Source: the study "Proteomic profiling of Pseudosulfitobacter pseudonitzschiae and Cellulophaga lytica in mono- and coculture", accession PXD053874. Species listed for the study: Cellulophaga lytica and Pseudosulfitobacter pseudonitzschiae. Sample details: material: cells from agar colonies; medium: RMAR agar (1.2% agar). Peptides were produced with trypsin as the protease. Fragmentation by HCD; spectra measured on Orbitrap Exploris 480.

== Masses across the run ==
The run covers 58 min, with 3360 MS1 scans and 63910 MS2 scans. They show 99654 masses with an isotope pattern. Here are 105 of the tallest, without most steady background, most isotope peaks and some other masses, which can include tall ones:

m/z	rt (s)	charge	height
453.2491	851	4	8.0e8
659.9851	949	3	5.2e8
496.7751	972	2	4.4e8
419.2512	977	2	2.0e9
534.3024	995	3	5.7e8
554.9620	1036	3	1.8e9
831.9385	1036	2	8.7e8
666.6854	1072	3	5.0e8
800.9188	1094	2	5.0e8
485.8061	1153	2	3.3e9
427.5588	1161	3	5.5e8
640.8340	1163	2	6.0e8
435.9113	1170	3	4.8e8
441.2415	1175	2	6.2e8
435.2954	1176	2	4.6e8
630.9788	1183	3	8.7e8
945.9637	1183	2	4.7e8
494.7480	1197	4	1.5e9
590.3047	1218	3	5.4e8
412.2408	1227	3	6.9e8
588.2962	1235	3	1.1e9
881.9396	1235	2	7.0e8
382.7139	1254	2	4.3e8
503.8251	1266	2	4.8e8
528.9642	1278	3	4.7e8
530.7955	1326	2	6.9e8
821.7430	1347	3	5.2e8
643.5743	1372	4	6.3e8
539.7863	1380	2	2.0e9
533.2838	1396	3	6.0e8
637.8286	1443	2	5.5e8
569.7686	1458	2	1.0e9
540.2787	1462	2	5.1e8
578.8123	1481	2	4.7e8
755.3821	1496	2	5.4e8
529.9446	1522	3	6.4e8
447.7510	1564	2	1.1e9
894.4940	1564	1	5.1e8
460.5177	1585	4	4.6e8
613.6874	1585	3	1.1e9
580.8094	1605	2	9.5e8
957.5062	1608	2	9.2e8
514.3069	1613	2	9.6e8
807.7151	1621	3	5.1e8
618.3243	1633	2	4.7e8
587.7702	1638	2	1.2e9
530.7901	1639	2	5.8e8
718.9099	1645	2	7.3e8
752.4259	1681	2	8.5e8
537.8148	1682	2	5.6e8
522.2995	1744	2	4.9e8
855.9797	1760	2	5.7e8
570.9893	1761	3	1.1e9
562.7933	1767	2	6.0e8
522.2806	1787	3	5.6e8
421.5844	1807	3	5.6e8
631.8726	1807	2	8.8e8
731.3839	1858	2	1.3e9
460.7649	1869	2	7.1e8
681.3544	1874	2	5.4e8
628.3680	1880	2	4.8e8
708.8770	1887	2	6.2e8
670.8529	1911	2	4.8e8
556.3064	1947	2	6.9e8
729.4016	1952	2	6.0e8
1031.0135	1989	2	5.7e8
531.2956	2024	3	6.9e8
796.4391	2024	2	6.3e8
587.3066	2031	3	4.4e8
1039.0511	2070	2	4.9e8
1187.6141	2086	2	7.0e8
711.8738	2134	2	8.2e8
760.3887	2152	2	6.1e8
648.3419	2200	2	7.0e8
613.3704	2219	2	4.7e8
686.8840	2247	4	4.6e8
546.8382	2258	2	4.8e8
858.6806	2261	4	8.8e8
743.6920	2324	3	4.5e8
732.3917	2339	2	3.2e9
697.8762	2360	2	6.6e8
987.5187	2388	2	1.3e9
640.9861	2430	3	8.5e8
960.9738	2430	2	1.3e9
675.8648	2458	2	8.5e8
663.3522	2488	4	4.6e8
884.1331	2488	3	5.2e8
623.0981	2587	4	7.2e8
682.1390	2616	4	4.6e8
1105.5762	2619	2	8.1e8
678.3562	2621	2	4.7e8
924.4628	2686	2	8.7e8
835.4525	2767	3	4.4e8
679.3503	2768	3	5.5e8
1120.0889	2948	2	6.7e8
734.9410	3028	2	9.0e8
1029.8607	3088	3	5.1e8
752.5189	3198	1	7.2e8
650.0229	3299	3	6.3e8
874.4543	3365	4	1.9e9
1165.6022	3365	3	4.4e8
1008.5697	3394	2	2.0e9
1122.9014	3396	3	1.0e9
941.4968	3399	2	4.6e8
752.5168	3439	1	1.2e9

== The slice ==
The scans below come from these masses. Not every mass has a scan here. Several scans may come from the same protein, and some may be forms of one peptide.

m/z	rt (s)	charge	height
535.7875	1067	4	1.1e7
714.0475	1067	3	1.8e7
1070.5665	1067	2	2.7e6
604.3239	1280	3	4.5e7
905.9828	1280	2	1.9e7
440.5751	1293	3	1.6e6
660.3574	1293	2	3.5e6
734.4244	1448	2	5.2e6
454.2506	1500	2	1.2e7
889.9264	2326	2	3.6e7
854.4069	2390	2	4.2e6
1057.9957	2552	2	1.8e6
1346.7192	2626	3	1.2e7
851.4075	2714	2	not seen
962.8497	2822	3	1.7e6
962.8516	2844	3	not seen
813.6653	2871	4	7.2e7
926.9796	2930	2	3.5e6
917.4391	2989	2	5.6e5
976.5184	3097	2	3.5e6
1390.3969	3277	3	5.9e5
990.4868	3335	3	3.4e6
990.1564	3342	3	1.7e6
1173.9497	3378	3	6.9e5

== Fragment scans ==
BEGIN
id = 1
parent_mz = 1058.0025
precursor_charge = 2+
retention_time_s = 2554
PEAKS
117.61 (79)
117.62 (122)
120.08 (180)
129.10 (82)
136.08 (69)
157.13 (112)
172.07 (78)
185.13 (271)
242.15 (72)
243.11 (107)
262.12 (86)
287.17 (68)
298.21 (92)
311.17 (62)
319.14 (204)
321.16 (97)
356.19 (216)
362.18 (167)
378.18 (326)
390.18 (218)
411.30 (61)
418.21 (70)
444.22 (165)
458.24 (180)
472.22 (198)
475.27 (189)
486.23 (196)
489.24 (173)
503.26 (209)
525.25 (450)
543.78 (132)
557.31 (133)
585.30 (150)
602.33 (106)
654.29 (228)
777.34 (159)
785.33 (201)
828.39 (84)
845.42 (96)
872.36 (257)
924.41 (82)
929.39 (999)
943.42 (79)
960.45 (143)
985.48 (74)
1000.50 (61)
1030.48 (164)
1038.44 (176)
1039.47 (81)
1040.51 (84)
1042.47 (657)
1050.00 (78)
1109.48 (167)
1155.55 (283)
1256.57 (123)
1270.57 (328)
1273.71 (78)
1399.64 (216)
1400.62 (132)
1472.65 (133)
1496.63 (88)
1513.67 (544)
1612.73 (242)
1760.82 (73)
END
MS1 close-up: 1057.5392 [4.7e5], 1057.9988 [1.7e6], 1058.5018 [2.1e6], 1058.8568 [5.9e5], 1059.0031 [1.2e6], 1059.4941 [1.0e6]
Matched peaks: Imm-F at 120.08; y1-H2O+ at 129.10; a2+ at 157.13; internal GN at 172.07; b2+ at 185.13; b3+ at 242.15; internal AGN at 243.11; internal NF at 262.12; internal GNF at 319.14; y2+ at 321.16; b4+ at 356.19; y3+ at 378.18; internal AGNF at 390.18; internal GNFV at 418.21; a5+ at 475.27; b5-NH3+ at 486.23; b5+ at 503.26; y4+ at 525.25; b6-NH3+ at 585.30; b6+ at 602.33; y5+ at 654.29; y6+ at 785.33; b8-NH3+ at 828.39; b8+ at 845.42; y7+ at 872.36; y8+ at 929.39; b9-NH3+ at 943.42; b9+ at 960.45; y9+ at 1042.47; y10+ at 1155.55; y11+ at 1270.57; y12+ at 1399.64; y13-NH3+ at 1496.63; y13+ at 1513.67; y14+ at 1612.73
Best match: IAGNFVNEDILGSMEFGC[+71.0371]K, probability 0.90

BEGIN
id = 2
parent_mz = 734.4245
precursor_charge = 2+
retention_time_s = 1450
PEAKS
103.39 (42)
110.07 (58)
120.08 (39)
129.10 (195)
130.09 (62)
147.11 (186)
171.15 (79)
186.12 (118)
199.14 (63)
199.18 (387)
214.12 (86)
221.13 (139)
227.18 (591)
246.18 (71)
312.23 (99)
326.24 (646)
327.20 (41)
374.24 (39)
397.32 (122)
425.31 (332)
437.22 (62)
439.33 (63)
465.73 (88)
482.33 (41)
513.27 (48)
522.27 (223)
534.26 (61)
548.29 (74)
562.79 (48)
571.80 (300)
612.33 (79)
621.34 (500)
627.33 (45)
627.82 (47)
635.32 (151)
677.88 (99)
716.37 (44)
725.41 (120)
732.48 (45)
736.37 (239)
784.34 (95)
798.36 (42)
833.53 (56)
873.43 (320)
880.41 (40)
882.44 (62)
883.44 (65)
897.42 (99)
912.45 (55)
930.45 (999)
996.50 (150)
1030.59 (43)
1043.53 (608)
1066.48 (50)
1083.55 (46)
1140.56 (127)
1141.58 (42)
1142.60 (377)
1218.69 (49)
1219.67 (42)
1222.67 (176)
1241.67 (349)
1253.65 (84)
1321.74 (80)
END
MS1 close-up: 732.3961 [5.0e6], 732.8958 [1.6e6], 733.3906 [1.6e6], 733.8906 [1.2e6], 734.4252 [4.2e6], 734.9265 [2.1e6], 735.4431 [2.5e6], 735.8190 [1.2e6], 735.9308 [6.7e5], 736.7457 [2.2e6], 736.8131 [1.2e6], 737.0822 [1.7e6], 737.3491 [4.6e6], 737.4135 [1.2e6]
Matched peaks: Imm-H at 110.07; y1-H2O+ at 129.10; y1-NH3+ at 130.09; y1+ at 147.11; internal VV-CO at 171.15; internal VV at 199.14; a2+ at 199.18; b2+ at 227.18; y2+ at 246.18; internal IVV at 312.23; b3+ at 326.24; y4+ at 374.24; a4+ at 397.32; b4+ at 425.31; y8++ at 437.22; y9++ at 465.73; y10-H2O++ at 513.27; y10++ at 522.27; y5+ at 548.29; y11-H2O++ at 562.79; y11++ at 571.80; y12-H2O++ at 612.33; y12++ at 621.34; y6+ at 635.32; y13++ at 677.88; b7+ at 732.48; y7+ at 736.37; y8+ at 873.43; y9+ at 930.45; y10+ at 1043.53; y11+ at 1142.60; b12+ at 1222.67; y12+ at 1241.67; b13+ at 1321.74
Best match: LIVVLGHTSC[+71.0371]GAVK, probability 0.90

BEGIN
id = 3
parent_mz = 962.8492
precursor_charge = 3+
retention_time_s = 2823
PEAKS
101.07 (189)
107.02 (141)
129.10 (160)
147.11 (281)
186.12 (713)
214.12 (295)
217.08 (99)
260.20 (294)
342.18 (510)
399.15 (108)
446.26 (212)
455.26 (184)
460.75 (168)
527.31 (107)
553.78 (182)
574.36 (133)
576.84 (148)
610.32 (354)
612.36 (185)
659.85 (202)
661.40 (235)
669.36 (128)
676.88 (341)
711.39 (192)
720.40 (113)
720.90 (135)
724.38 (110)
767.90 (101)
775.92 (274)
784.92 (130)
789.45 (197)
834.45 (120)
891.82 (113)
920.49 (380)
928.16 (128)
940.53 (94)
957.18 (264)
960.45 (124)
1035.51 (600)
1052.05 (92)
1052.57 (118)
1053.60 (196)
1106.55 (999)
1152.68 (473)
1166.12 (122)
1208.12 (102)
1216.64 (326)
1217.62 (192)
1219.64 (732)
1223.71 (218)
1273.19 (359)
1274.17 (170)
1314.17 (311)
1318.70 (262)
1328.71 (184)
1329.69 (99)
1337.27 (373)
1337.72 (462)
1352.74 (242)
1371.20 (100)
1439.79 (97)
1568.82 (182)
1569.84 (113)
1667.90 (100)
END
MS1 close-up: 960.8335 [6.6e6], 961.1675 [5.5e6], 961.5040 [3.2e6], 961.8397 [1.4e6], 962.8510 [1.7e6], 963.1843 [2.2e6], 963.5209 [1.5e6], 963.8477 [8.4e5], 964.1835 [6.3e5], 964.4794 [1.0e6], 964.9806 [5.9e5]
Matched peaks: Imm-Q at 101.07; y1-H2O+ at 129.10; y1+ at 147.11; a2+ at 186.12; b2+ at 214.12; internal ES at 217.08; y2+ at 260.20; b3+ at 342.18; y4+ at 446.26; b4+ at 455.26; y8++ at 460.75; b9++ at 527.31; y10++ at 553.78; y5+ at 574.36; b10++ at 576.84; y11++ at 610.32; b11++ at 612.36; y12++ at 659.85; b12++ at 676.88; b13-H2O++ at 711.39; b13++ at 720.40; b13++ M+1 at 720.90; y13++ at 724.38; y14++ at 767.90; b14-H2O++ at 775.92; b14++ at 784.92; y7+ at 789.45; b15++ at 834.45; y8+ at 920.49; b8+ at 940.53; prec-NH3+++ at 957.18; y9+ at 1035.51; y19++ at 1052.05; b9+ at 1053.60; y10+ at 1106.55; b10+ at 1152.68; y21++ at 1166.12; y22-NH3++ at 1208.12; y22++ at 1216.64; y11+ at 1219.64; b11+ at 1223.71; y23++ at 1273.19; b24++ at 1314.17; y12+ at 1318.70; y24-NH3++ at 1328.71; b12+ at 1352.74; b13+ at 1439.79; b14+ at 1568.82; b15+ at 1667.90
Best match: NVQLTIDRIVAESEVLADMQSKGEIK, probability 0.99

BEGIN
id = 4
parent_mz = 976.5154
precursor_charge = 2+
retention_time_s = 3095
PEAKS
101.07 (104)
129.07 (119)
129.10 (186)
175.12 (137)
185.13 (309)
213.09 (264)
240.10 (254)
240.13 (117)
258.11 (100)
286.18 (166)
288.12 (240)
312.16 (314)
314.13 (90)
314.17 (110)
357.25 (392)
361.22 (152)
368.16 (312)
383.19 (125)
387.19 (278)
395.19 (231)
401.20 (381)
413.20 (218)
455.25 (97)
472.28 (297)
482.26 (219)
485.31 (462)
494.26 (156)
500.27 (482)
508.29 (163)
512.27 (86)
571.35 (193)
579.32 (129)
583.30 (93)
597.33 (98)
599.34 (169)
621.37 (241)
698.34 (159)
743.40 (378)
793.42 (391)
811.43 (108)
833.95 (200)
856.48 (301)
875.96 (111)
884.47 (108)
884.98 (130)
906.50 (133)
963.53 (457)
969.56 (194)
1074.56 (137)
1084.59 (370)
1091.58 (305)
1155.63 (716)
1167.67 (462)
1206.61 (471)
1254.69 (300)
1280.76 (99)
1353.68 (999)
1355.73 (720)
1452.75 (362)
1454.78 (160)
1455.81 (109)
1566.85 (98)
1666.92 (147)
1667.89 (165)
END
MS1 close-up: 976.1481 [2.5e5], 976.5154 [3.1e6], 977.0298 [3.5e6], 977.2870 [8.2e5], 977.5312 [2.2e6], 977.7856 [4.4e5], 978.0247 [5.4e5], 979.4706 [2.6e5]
Matched peaks: Imm-Q at 101.07; y1+ at 175.12; b3-H2O+ at 240.13; internal SAE at 288.12; internal AEL at 314.17; y3+ at 361.22; b4+ at 387.19; internal SAEL at 401.20; a5+ at 472.28; y9++ at 482.26; b5+ at 500.27; y4+ at 508.29; a6+ at 571.35; b6+ at 599.34; y5+ at 621.37; y7+ at 793.42; y8+ at 906.50; y9+ at 963.53; y10-NH3+ at 1074.56; y10+ at 1091.58; y11+ at 1206.61; y12+ at 1353.68; y13+ at 1452.75
Best match: VSAELVFDQGLGDIFSVR, probability 0.99

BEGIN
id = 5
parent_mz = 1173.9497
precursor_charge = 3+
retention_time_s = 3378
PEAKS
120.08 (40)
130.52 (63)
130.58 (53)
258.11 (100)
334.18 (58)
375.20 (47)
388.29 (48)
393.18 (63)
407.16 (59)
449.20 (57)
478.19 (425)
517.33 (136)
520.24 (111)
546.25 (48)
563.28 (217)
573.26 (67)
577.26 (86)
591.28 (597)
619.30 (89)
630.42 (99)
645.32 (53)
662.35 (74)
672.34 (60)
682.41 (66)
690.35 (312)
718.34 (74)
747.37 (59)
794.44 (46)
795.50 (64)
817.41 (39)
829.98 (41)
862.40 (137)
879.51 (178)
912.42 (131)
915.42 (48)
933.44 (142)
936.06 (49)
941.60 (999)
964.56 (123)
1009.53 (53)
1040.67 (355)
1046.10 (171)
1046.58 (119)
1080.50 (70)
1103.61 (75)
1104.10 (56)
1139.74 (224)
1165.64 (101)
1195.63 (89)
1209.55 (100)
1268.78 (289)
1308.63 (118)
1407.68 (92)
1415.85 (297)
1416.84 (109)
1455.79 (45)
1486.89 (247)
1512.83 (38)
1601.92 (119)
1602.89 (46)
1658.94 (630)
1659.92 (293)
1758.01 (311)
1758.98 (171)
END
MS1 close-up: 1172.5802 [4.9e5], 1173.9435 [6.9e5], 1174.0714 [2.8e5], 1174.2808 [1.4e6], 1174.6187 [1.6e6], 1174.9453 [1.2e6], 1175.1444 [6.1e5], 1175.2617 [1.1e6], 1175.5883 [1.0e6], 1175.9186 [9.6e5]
Matched peaks: none made
Best match: unknown
Some peaks fit a peptide that may have been co-isolated: AADYGIVGDAFEVVPTLIEKLK/2 at m/z 1174.64, with b3+ at 258.11; y3+ at 388.29; b5+ at 478.19; y4+ at 517.33; b6+ at 591.28; y5+ at 630.42; b7+ at 690.35; b8+ at 747.37; b9+ at 862.40; b10+ at 933.44; y8+ at 941.60; y9+ at 1040.67; b11+ at 1080.50; y10+ at 1139.74; b12+ at 1209.55; y11+ at 1268.78; b14+ at 1407.68; y12+ at 1415.85; y13+ at 1486.89; y14+ at 1601.92; y15+ at 1658.94; y16+ at 1758.01

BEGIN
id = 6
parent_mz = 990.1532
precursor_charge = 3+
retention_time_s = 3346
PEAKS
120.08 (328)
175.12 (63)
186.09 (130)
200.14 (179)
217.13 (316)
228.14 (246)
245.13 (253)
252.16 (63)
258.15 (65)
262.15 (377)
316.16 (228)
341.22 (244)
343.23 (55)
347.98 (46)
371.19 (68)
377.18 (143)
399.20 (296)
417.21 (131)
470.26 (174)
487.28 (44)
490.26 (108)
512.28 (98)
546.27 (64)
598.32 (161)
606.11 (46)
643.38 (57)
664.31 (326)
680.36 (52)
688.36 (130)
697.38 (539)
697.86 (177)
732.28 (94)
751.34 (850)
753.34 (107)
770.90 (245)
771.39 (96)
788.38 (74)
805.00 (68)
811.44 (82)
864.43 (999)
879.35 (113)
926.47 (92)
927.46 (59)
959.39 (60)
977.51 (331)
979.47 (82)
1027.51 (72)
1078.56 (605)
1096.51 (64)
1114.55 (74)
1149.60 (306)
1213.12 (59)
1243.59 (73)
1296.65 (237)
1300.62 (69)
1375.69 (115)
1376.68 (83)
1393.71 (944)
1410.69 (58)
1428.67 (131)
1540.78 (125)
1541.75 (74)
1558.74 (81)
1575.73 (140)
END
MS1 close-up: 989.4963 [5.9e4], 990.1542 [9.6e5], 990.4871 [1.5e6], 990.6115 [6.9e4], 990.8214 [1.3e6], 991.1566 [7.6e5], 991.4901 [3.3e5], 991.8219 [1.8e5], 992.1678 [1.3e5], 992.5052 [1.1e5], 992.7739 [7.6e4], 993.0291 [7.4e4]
Matched peaks: Imm-F at 120.08; y1+ at 175.12; internal GQ at 186.09; a2+ at 200.14; b2+ at 228.14; y2-NH3+ at 245.13; y2+ at 262.15; internal PFA at 316.16; b3+ at 341.22; internal LEQ at 371.19; y3+ at 377.18; internal PFAT at 417.21; b4+ at 470.26; y4+ at 490.26; b5+ at 598.32; y5+ at 664.31; b6-NH3+ at 680.36; y12-H2O++ at 688.36; b6+ at 697.38; y6+ at 751.34; y13++ at 770.90; b7+ at 811.44; y7+ at 864.43; b8+ at 926.47; y8+ at 977.51; b9+ at 1027.51; y9+ at 1078.56; b10-H2O+ at 1096.51; b10+ at 1114.55; y10+ at 1149.60; b11+ at 1243.59; y11+ at 1296.65; b12+ at 1300.62; y12-H2O+ at 1375.69; y12-NH3+ at 1376.68; y12+ at 1393.71; b13+ at 1428.67; y13+ at 1540.78; b14+ at 1575.73
Best match: NLLEQVNDTSEGQFPFATILSC[+71.0371]IDSR, probability 0.90

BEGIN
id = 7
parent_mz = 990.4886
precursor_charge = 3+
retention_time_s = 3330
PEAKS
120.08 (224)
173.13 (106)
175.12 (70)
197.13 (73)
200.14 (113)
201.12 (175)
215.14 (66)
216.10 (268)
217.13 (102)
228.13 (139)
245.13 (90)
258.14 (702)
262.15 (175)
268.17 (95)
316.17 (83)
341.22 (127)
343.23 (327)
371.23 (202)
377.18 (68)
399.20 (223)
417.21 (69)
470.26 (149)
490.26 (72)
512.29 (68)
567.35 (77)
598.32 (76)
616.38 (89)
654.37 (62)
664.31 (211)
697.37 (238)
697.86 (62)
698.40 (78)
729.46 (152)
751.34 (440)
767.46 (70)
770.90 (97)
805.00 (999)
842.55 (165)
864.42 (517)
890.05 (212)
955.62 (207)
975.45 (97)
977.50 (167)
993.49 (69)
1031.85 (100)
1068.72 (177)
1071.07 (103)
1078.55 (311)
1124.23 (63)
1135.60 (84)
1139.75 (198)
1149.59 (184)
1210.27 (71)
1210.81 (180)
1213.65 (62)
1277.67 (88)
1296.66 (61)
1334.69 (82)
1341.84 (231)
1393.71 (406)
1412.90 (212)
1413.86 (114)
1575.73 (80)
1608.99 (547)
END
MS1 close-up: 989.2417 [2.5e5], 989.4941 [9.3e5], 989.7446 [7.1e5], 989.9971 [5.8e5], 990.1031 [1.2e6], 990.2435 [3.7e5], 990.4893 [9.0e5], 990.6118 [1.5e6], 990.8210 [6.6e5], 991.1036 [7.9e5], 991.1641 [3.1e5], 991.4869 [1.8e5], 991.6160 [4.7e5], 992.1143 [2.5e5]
Matched peaks: Imm-F at 120.08; y1+ at 175.12; a2+ at 200.14; b2+ at 228.13; y2+ at 262.15; internal PFA at 316.17; b3+ at 341.22; y3+ at 377.18; internal PFAT at 417.21; b4+ at 470.26; y4+ at 490.26; b5+ at 598.32; y5+ at 664.31; b6+ at 697.37; y6+ at 751.34; y13++ at 770.90; y7+ at 864.42; y8+ at 977.50; y9+ at 1078.55; y10+ at 1149.59; y11+ at 1296.66; y12+ at 1393.71; b14+ at 1575.73
Best match: NLLEQVNDTSEGQFPFATILSC[+71.0371]IDSR as its M+1 isotope, probability 0.90

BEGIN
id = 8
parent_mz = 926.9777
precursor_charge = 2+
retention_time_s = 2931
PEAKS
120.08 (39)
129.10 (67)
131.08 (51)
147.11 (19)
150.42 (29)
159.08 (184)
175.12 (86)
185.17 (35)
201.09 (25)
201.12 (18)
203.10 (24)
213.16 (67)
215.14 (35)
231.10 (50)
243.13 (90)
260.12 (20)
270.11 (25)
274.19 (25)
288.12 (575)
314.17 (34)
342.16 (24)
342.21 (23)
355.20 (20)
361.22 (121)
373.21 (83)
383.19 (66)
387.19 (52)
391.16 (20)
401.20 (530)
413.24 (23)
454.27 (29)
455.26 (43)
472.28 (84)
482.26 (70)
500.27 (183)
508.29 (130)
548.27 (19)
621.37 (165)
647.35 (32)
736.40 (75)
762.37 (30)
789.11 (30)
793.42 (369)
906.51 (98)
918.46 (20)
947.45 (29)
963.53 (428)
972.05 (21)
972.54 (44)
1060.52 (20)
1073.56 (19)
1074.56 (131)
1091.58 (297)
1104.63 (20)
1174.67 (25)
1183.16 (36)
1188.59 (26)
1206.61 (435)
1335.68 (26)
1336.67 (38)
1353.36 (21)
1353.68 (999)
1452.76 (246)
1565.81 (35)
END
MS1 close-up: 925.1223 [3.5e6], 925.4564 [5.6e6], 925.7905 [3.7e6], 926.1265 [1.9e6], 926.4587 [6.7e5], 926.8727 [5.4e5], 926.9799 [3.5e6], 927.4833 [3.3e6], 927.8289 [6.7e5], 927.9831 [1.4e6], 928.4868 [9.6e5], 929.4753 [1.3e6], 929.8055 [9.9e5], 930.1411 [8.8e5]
Compared with scan 4, the neutral mass is about 99.08 Da lighter. Shared peaks include that scan's y5+, y7+, y8+, y9+, y10+, y11+, y12+ and y13+. Moved by the same mass: that scan's b4+ to 288.12 (b3+ here), b5+ to 401.20 (b4+ here), b6+ to 500.27 (b5+ here).
Matched peaks: Imm-F at 120.08; a2+ at 131.08; b2+ at 159.08; y1+ at 175.12; internal LV-CO at 185.17; internal AE at 201.09; internal LV at 213.16; internal EL-CO at 215.14; internal EL at 243.13; a3+ at 260.12; b3-H2O+ at 270.11; y2+ at 274.19; b3+ at 288.12; internal AEL at 314.17; y3+ at 361.22; a4+ at 373.21; b4-H2O+ at 383.19; internal FDQ at 391.16; b4+ at 401.20; internal AELV at 413.24; a5+ at 472.28; b5+ at 500.27; y4+ at 508.29; y5+ at 621.37; b6+ at 647.35; y6+ at 736.40; b7+ at 762.37; y7+ at 793.42; y8+ at 906.51; prec-NH3++ at 918.46; b9+ at 947.45; y9+ at 963.53; b10+ at 1060.52; y10-H2O+ at 1073.56; y10-NH3+ at 1074.56; y10+ at 1091.58; y11-H2O+ at 1188.59; y11+ at 1206.61; y12-H2O+ at 1335.68; y12-NH3+ at 1336.67; y12+ at 1353.68; y13+ at 1452.76
Best match: SAELVFDQGLGDIFSVR, probability 0.99

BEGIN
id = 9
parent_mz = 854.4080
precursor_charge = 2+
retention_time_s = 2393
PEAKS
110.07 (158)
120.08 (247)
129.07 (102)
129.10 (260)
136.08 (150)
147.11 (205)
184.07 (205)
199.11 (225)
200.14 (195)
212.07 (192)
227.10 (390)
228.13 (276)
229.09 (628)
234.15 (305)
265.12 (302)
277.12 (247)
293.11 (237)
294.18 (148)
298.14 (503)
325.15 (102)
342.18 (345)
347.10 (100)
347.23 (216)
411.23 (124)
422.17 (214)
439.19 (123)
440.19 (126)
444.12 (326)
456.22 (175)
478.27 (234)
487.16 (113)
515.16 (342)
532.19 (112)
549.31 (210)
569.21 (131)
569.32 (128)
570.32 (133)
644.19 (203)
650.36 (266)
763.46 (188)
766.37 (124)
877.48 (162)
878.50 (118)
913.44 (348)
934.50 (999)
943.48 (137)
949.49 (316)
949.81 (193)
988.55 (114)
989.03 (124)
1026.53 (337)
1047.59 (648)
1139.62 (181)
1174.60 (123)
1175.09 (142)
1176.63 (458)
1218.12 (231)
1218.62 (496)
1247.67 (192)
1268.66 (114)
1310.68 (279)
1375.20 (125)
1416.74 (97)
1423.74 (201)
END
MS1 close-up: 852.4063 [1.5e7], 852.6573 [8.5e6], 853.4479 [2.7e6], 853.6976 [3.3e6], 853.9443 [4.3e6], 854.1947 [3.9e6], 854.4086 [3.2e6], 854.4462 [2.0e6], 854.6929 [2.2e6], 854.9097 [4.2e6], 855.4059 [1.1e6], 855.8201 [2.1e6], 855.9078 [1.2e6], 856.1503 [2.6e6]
Matched peaks: b2+ at 129.07; y1-H2O+ at 129.10; y1+ at 147.11; y2+ at 234.15; b4+ at 347.10; y3+ at 347.23; b5-NH3+ at 444.12; y4+ at 478.27; b6-NH3+ at 515.16; b6+ at 532.19; y5+ at 549.31; b7-NH3+ at 644.19; y6+ at 650.36; y8+ at 877.48; y9+ at 934.50; y10+ at 1047.59; y11+ at 1176.63; y12+ at 1247.67
Best match: GACDNAELGNLTAMLSK, probability 0.90

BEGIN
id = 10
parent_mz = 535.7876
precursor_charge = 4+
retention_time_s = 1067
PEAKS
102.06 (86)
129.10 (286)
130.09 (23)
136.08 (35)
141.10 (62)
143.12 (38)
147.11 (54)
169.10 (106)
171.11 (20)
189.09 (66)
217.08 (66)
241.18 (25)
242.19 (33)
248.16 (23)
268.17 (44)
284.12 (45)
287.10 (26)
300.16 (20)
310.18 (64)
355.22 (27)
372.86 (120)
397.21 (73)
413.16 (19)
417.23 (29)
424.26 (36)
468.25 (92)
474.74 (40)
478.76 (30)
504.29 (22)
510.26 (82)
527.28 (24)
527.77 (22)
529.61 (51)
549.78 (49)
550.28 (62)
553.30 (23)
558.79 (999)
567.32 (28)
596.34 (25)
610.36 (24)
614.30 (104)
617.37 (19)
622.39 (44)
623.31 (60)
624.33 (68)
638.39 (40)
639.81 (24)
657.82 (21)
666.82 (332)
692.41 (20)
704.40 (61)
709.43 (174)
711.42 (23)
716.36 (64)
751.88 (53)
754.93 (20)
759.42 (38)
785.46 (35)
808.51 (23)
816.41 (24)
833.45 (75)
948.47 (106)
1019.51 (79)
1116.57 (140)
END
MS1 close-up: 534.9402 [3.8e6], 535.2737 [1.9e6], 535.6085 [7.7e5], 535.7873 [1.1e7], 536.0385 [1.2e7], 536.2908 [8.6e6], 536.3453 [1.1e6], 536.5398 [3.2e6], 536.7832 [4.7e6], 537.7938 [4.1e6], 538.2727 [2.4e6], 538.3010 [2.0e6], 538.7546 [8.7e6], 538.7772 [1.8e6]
Matched peaks: Imm-E at 102.06; y1-H2O+ at 129.10; y1-NH3+ at 130.09; internal PA-CO at 141.10; internal AV-CO at 143.12; y1+ at 147.11; internal PA at 169.10; internal AV at 171.11; internal SE-CO at 189.09; internal SE at 217.08; b2+ at 242.19; internal PAV at 268.17; internal PAD at 284.12; internal AVE at 300.16; b7++ at 355.22; y10+++ at 372.86; internal PAVE at 397.21; y7++ at 417.23; internal PAVEA at 468.25; y8++ at 474.74; y4+ at 504.29; y9++ at 510.26; y10-H2O++ at 549.78; y10-NH3++ at 550.28; y10++ at 558.79; internal PAVEAV at 567.32; y11-H2O++ at 614.30; y5+ at 617.37; y11++ at 623.31; b6+ at 638.39; y12-H2O++ at 657.82; y12++ at 666.82; y6+ at 704.40; b7+ at 709.43; y13++ at 716.36; y14++ at 751.88; y7+ at 833.45; y8+ at 948.47; y9+ at 1019.51; y10+ at 1116.57
Best match: IKPAVEAVSEPADESLRNSK, probability 0.99

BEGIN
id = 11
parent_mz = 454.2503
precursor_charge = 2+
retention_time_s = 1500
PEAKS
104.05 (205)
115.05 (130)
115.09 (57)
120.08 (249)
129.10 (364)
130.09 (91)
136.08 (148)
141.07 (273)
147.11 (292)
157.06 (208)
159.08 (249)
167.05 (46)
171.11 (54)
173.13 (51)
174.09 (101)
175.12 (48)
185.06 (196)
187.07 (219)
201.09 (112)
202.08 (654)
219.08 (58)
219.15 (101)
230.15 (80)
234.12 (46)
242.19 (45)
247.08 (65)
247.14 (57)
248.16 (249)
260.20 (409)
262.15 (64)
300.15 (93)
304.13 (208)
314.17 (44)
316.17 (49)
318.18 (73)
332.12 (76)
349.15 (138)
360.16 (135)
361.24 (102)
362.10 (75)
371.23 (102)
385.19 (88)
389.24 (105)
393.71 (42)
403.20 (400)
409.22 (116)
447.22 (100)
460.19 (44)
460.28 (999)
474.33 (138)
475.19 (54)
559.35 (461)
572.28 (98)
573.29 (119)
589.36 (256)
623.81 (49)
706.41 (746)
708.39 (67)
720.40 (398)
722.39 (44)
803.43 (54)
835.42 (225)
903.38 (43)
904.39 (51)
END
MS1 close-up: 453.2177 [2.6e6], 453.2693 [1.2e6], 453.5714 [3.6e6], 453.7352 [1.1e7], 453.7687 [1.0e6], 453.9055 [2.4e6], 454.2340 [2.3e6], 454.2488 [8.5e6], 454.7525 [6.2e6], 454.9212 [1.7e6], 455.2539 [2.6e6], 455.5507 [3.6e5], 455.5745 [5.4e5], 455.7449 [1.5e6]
Matched peaks: none made
Best match: none found

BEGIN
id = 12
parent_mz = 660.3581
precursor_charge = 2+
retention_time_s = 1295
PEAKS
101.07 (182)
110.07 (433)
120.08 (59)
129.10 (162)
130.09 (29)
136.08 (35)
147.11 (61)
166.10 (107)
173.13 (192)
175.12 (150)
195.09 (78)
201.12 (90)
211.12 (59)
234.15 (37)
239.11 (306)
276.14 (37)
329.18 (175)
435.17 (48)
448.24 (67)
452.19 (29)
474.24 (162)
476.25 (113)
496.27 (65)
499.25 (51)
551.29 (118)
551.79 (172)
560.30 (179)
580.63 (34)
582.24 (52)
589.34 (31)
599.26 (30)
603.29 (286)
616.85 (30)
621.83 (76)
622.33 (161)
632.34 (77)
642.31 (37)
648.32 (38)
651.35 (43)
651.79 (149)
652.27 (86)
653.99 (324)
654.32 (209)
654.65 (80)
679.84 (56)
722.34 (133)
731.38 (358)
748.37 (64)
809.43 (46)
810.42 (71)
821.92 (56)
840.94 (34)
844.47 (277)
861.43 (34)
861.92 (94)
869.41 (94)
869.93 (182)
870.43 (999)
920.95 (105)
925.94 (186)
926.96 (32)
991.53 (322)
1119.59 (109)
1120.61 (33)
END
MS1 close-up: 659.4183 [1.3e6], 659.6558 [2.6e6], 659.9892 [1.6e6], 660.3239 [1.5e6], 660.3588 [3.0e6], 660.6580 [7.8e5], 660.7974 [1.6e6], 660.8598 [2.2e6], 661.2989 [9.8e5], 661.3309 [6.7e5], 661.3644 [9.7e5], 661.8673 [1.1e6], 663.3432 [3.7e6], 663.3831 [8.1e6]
Matched peaks: Imm-Q at 101.07; Imm-F at 120.08; a2+ at 173.13; y1+ at 175.12; b2+ at 201.12; b3+ at 329.18; y4+ at 474.24; b4+ at 476.25; y8++ at 496.27; y9-H2O++ at 551.29; y9-NH3++ at 551.79; y9++ at 560.30; y5+ at 603.29; y10++ at 616.85; prec-H2O++ at 651.35; y6+ at 731.38; y7+ at 844.47; y8+ at 991.53; y9+ at 1119.59
Best match: SLQFLKEGNQR, probability 0.99

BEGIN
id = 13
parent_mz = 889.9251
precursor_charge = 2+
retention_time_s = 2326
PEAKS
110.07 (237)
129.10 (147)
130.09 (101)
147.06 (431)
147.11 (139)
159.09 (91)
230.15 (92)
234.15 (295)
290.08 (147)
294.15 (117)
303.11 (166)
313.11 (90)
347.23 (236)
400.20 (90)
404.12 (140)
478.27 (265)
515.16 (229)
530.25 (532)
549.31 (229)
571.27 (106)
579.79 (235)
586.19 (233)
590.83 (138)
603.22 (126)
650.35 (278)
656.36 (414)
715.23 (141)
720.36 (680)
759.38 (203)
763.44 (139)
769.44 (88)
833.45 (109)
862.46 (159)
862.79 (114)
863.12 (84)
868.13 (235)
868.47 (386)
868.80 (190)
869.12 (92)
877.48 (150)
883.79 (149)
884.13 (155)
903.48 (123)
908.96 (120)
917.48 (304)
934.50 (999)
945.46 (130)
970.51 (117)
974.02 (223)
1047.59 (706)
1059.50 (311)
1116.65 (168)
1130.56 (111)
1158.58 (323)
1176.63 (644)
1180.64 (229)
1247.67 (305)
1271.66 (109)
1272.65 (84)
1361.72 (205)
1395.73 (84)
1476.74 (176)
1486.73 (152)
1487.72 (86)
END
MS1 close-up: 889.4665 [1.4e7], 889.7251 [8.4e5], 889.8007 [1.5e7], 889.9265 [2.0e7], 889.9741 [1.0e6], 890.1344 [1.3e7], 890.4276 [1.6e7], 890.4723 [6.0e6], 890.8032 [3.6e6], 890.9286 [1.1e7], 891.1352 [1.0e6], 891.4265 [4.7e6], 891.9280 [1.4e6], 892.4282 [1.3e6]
Relative to scan 9, this peptide measures about 71.03 Da heavier. Shared peaks include that scan's y4+, y5+, y6+, y8+, y9+, y10+, y11+ and y12+. Shifted by that mass: that scan's b6+ to 603.22.
Matched peaks: y1-H2O+ at 129.10; y1-NH3+ at 130.09; y1+ at 147.11; y2+ at 234.15; internal C[+71.0371]D at 290.08; b3+ at 303.11; y3+ at 347.23; internal C[+71.0371]DN at 404.12; y4+ at 478.27; b5-NH3+ at 515.16; y5+ at 549.31; b6-NH3+ at 586.19; b6+ at 603.22; y6+ at 650.35; b7-NH3+ at 715.23; y7+ at 763.44; y8+ at 877.48; y9-NH3+ at 917.48; y9+ at 934.50; y10+ at 1047.59; y11+ at 1176.63; y12+ at 1247.67; y13+ at 1361.72; y14+ at 1476.74
Best match: GAC[+71.0371]DNAELGNLTAMLSK, probability 0.90

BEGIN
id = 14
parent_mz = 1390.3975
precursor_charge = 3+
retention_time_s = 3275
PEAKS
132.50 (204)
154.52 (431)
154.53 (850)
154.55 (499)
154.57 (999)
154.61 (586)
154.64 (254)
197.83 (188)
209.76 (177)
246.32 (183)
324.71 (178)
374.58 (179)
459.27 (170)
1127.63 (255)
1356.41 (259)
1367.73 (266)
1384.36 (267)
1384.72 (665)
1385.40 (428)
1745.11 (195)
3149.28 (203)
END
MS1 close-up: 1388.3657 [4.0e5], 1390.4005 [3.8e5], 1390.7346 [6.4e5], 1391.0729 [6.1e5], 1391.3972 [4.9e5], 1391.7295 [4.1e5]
Matched peaks: none made
Best match: unassigned

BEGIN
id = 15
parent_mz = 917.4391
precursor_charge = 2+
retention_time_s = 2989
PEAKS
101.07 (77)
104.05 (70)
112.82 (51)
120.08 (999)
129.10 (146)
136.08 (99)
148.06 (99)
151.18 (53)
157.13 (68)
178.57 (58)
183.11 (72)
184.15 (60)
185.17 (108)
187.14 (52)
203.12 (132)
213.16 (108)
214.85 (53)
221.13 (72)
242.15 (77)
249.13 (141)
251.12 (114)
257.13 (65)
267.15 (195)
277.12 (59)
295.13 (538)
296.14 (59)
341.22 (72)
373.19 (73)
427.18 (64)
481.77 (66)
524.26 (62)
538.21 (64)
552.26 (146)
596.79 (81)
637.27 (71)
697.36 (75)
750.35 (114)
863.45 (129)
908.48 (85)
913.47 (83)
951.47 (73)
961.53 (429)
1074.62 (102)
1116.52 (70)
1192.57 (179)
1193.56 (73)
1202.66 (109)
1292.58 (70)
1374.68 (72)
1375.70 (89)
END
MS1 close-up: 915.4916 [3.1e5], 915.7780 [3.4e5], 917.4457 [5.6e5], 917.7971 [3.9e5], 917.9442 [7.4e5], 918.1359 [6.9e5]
Matched peaks: Imm-M at 104.05; Imm-F at 120.08; Imm-Y at 136.08; y1+ at 148.06; a2+ at 185.17; b2+ at 213.16; internal TF-CO at 221.13; internal TF at 249.13; y2-H2O+ at 277.12; y2+ at 295.13; b4+ at 341.22; b7+ at 750.35; b8+ at 863.45; b12+ at 1192.57; b14-H2O+ at 1374.68; b14-H2O+ M+1 at 1375.70
Best match: IVGAMYDINSGAVTFFE, probability 0.90

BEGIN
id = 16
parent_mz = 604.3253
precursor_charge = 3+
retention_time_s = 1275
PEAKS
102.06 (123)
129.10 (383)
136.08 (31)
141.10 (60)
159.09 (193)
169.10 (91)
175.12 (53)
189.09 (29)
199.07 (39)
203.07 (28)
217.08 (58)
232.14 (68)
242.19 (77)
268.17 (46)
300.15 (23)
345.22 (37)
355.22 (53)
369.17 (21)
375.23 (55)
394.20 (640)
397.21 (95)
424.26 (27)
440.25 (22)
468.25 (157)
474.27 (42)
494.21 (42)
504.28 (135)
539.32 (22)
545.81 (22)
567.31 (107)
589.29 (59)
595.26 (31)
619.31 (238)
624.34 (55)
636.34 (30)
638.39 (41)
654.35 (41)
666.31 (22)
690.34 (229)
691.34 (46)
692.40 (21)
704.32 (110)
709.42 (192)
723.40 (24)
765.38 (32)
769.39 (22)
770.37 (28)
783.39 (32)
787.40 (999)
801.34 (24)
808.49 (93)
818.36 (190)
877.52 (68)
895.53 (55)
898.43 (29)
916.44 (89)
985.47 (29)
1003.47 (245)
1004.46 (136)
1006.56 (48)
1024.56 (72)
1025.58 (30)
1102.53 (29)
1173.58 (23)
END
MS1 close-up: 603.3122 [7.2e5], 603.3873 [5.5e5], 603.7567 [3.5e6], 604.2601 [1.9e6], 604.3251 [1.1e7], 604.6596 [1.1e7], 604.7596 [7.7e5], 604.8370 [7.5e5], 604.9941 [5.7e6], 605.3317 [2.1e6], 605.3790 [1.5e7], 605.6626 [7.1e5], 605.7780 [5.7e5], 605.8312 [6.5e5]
Relative to scan 10, the neutral mass is about 329.17 Da lighter. Shared peaks include scan 10's b2+, b6+, b7+ and b7++. Moved by the same mass: that scan's y4+ to 175.12 (y1+ here), y6+ to 375.23 (y3+ here), y7+ to 504.28 (y4+ here), y8+ to 619.31 (y5+ here), y9+ to 690.34 (y6+ here).
Matched peaks: Imm-E at 102.06; internal PA-CO at 141.10; internal PA at 169.10; y1+ at 175.12; internal SE-CO at 189.09; internal SE-H2O at 199.07; internal SE at 217.08; b2+ at 242.19; internal PAV at 268.17; internal AVE at 300.15; b7++ at 355.22; y3+ at 375.23; y7++ at 394.20; internal PAVE at 397.21; internal PAVEA at 468.25; y4+ at 504.28; internal PAVEAV at 567.31; y5+ at 619.31; b6+ at 638.39; b13++ at 654.35; y6+ at 690.34; b7-NH3+ at 692.40; b7+ at 709.42; y7-NH3+ at 770.37; y7+ at 787.40; b8+ at 808.49; b9-H2O+ at 877.52; b9+ at 895.53; y8-H2O+ at 898.43; y8+ at 916.44; y9-H2O+ at 985.47; y9+ at 1003.47; b10-H2O+ at 1006.56; b10+ at 1024.56; y10+ at 1102.53; y11+ at 1173.58
Best match: IKPAVEAVSEPADESLR, probability 0.98

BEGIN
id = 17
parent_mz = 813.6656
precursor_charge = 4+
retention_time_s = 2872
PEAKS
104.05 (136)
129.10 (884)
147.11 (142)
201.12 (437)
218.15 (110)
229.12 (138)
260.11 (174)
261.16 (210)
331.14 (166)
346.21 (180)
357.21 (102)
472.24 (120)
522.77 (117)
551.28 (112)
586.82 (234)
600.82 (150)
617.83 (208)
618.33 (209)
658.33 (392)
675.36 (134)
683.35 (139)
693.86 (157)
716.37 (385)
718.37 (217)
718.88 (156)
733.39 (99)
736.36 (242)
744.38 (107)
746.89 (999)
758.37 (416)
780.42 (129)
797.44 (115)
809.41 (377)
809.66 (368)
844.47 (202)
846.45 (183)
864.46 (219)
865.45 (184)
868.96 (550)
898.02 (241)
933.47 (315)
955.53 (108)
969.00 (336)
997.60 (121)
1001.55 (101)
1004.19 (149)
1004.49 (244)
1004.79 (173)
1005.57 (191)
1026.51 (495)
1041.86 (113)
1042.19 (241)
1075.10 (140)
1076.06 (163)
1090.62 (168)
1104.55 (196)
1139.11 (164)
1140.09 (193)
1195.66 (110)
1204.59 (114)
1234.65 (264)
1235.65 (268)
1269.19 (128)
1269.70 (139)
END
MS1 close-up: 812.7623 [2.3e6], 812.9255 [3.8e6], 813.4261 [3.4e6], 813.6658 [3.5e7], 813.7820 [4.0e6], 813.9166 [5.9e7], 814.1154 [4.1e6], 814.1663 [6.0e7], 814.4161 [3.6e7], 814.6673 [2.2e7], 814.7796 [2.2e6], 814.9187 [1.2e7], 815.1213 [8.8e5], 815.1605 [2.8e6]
Matched peaks: none made
Best match: unassigned

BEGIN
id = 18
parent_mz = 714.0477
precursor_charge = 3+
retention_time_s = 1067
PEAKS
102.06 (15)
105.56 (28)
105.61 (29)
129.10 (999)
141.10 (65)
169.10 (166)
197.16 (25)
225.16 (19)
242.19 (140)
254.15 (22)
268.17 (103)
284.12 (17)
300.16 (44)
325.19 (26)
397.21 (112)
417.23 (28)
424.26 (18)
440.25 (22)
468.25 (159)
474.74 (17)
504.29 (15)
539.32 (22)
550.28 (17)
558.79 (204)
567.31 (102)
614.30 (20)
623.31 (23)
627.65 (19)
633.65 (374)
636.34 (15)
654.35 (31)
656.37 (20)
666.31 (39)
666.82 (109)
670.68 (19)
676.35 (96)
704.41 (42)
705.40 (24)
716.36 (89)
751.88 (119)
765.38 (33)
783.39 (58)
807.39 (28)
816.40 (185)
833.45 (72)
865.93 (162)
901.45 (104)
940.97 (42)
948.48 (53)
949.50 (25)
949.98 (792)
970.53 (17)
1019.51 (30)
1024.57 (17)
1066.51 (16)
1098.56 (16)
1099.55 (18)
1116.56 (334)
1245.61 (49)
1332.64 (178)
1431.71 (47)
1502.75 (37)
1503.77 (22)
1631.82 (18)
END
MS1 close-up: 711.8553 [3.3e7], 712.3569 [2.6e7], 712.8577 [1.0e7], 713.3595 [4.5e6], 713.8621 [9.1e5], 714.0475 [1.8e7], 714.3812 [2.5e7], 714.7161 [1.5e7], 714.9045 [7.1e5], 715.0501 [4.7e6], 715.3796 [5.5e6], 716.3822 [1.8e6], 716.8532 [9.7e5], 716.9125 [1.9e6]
Same neutral mass as scan 10, in a different charge state and at about the same time. The peaks in common include that scan's y8++, y9+, y10+, y10++, y11++, y12++, y13++ and y14++.
Matched peaks: Imm-E at 102.06; y1-H2O+ at 129.10; internal PA-CO at 141.10; internal PA at 169.10; b2-NH3+ at 225.16; b2+ at 242.19; internal PAV at 268.17; internal PAD at 284.12; internal AVE at 300.16; internal PAVE at 397.21; y7++ at 417.23; internal PAVEA at 468.25; y8++ at 474.74; y4+ at 504.29; y10++ at 558.79; internal PAVEAV at 567.31; y11-H2O++ at 614.30; y11++ at 623.31; y18+++ at 633.65; b13++ at 654.35; y12++ at 666.82; y19+++ at 676.35; y6+ at 704.41; y13++ at 716.36; y14++ at 751.88; y15-H2O++ at 807.39; y15++ at 816.40; y7+ at 833.45; y16++ at 865.93; y17++ at 901.45; y18-H2O++ at 940.97; y8+ at 948.48; y18++ at 949.98; y9+ at 1019.51; b10+ at 1024.57; y10-H2O+ at 1098.56; y10+ at 1116.56; y11+ at 1245.61; y12+ at 1332.64; y13+ at 1431.71; y14+ at 1502.75
Best match: IKPAVEAVSEPADESLRNSK, probability 0.99

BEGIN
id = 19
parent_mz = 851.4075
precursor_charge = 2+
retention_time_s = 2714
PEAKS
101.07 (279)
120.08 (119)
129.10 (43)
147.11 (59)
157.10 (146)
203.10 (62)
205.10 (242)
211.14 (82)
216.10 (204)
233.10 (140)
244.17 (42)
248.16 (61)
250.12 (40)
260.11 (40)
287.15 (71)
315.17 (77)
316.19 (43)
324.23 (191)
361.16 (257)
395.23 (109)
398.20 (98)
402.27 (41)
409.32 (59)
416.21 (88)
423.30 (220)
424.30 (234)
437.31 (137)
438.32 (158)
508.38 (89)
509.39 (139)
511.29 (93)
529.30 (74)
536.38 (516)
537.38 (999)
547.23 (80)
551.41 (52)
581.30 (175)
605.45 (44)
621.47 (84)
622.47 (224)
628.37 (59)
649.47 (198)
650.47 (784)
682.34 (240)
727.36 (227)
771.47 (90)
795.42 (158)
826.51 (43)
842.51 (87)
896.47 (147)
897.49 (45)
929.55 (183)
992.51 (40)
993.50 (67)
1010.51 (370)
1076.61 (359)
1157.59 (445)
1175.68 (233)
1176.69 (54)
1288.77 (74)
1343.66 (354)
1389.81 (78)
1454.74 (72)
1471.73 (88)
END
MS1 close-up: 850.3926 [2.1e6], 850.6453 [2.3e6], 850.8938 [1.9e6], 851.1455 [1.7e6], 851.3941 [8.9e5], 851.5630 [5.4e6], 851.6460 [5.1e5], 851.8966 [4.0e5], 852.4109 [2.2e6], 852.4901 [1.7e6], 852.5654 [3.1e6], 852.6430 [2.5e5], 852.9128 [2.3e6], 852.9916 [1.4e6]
Matched peaks: none made
Best match: no peptide assigned

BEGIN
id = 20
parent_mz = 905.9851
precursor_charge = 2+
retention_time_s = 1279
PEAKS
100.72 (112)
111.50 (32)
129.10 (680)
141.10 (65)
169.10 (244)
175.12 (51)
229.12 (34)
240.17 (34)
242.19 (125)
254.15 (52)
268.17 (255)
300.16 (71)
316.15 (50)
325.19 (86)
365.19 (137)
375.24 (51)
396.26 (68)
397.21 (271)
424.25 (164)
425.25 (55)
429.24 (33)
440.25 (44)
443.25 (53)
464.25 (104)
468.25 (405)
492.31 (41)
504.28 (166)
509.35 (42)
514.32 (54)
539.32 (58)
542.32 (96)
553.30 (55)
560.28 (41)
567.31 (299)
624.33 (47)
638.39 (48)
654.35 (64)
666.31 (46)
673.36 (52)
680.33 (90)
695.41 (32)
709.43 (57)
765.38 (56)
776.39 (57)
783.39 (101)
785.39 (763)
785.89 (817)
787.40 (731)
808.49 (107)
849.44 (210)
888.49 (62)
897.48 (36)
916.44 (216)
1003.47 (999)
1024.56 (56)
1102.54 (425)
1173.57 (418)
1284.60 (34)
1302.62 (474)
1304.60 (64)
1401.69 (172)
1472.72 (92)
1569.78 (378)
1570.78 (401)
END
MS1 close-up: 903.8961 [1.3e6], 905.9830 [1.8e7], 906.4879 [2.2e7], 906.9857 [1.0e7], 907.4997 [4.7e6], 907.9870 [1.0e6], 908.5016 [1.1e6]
Same neutral mass as scan 16, in a different charge state and at about the same time. The peaks in common include that scan's y1+, y3+, y4+, y7+, y8+, y9+, y10+ and y11+.
Matched peaks: internal PA-CO at 141.10; internal PA at 169.10; y1+ at 175.12; internal VE at 229.12; b2+ at 242.19; internal PAV at 268.17; internal AVE at 300.16; internal VSE at 316.15; y3+ at 375.24; internal KPAV at 396.26; internal PAVE at 397.21; internal PAVEA at 468.25; b5-NH3+ at 492.31; y4+ at 504.28; b5+ at 509.35; internal PAVEAV at 567.31; b6+ at 638.39; b13++ at 654.35; b7+ at 709.43; y15-H2O++ at 776.39; y15++ at 785.39; y15++ M+1 at 785.89; y7+ at 787.40; b8+ at 808.49; y16++ at 849.44; prec-NH3++ at 897.48; y8+ at 916.44; y9+ at 1003.47; b10+ at 1024.56; y10+ at 1102.54; y11+ at 1173.57; y12-H2O+ at 1284.60; y12+ at 1302.62; y13+ at 1401.69; y14+ at 1472.72; y15+ at 1569.78; y15+ M+1 at 1570.78
Best match: IKPAVEAVSEPADESLR, probability 0.99

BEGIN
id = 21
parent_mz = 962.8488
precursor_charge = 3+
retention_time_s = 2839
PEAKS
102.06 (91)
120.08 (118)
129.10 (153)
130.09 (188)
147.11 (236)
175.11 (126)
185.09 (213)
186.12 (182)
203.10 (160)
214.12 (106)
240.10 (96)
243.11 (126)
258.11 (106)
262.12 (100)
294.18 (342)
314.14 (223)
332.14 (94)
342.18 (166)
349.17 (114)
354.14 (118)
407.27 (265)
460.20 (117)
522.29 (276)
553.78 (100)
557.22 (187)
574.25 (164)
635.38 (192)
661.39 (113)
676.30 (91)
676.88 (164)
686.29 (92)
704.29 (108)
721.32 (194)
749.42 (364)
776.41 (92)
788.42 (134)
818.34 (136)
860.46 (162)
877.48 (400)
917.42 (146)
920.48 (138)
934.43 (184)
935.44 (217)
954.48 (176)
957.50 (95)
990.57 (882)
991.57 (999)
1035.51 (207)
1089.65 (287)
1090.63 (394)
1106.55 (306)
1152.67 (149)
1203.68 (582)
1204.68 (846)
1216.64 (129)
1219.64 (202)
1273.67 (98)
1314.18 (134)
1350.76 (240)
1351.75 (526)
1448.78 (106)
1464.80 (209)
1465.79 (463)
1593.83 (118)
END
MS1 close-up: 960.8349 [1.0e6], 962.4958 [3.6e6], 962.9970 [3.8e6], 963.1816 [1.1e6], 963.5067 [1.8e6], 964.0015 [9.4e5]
The same precursor as scan 3 and at about the same time. Shared peaks include scan 3's b24++, y1+, y8+, y9+, y10+, y10++, y11+ and y22++.
Matched peaks: Imm-E at 102.06; y1-H2O+ at 129.10; y1-NH3+ at 130.09; y1+ at 147.11; a2+ at 186.12; b2+ at 214.12; b3+ at 342.18; y10++ at 553.78; y6+ at 661.39; b12++ at 676.88; b14-NH3++ at 776.41; y8+ at 920.48; y9+ at 1035.51; y10+ at 1106.55; b10+ at 1152.67; y22++ at 1216.64; y11+ at 1219.64; b24++ at 1314.18
Best match: NVQLTIDRIVAESEVLADMQSKGEIK, probability 0.90
Probably co-isolated: TTEQNFNVLQNLDLFK/2 at m/z 962.50, with b2+ at 203.10; y2+ at 294.18; b3+ at 332.14; y3+ at 407.27; b4+ at 460.20; y4+ at 522.29; b5+ at 574.25; y5+ at 635.38; b6+ at 721.32; y6+ at 749.42; y7+ at 877.48; b8+ at 934.43; y8+ at 990.57; y10+ at 1203.68

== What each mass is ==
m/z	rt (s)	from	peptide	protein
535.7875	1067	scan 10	IKPAVEAVSEPADESLRNSK	Carbonic anhydrase (F0RG66)
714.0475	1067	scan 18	IKPAVEAVSEPADESLRNSK	Carbonic anhydrase (F0RG66)
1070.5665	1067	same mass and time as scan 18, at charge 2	IKPAVEAVSEPADESLRNSK	Carbonic anhydrase (F0RG66)
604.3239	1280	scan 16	IKPAVEAVSEPADESLR	Carbonic anhydrase (F0RG66)
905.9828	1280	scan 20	IKPAVEAVSEPADESLR	Carbonic anhydrase (F0RG66)
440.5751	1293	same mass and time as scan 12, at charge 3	SLQFLKEGNQR	Carbonic anhydrase (F0RG66)
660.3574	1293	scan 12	SLQFLKEGNQR	Carbonic anhydrase (F0RG66)
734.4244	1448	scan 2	LIVVLGHTSC[+71.0371]GAVK	Carbonic anhydrase (F0RG66)
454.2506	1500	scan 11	no label	-
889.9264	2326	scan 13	GAC[+71.0371]DNAELGNLTAMLSK	Carbonic anhydrase (F0RG66)
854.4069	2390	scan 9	GACDNAELGNLTAMLSK	Carbonic anhydrase (F0RG66)
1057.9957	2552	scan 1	IAGNFVNEDILGSMEFGC[+71.0371]K	Carbonic anhydrase (F0RG66)
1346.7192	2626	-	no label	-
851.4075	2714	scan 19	no label	-
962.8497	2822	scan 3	NVQLTIDRIVAESEVLADMQSKGEIK	Carbonic anhydrase (F0RG66)
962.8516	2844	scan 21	NVQLTIDRIVAESEVLADMQSKGEIK	Carbonic anhydrase (F0RG66)
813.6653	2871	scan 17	no label	-
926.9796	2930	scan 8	SAELVFDQGLGDIFSVR	Carbonic anhydrase (F0RG66)
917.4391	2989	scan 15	IVGAMYDINSGAVTFFE	Carbonic anhydrase (F0RG66)
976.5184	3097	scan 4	VSAELVFDQGLGDIFSVR	Carbonic anhydrase (F0RG66)
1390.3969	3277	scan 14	no label	-
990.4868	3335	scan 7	NLLEQVNDTSEGQFPFATILSC[+71.0371]IDSR as its M+1 isotope	Carbonic anhydrase (F0RG66)
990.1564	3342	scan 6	NLLEQVNDTSEGQFPFATILSC[+71.0371]IDSR	Carbonic anhydrase (F0RG66)
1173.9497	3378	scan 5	no label	-

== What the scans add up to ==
- Scans 1, 2, 3, 4, 6, 7, 8, 9, 10, 12, 13, 15, 16, 18, 20 and 21: 11 peptides of Carbonic anhydrase (Celly_1204, F0RG66). These scans cover residues 17-27, 37-99, 105-155 and 167-209 of its 209 residues.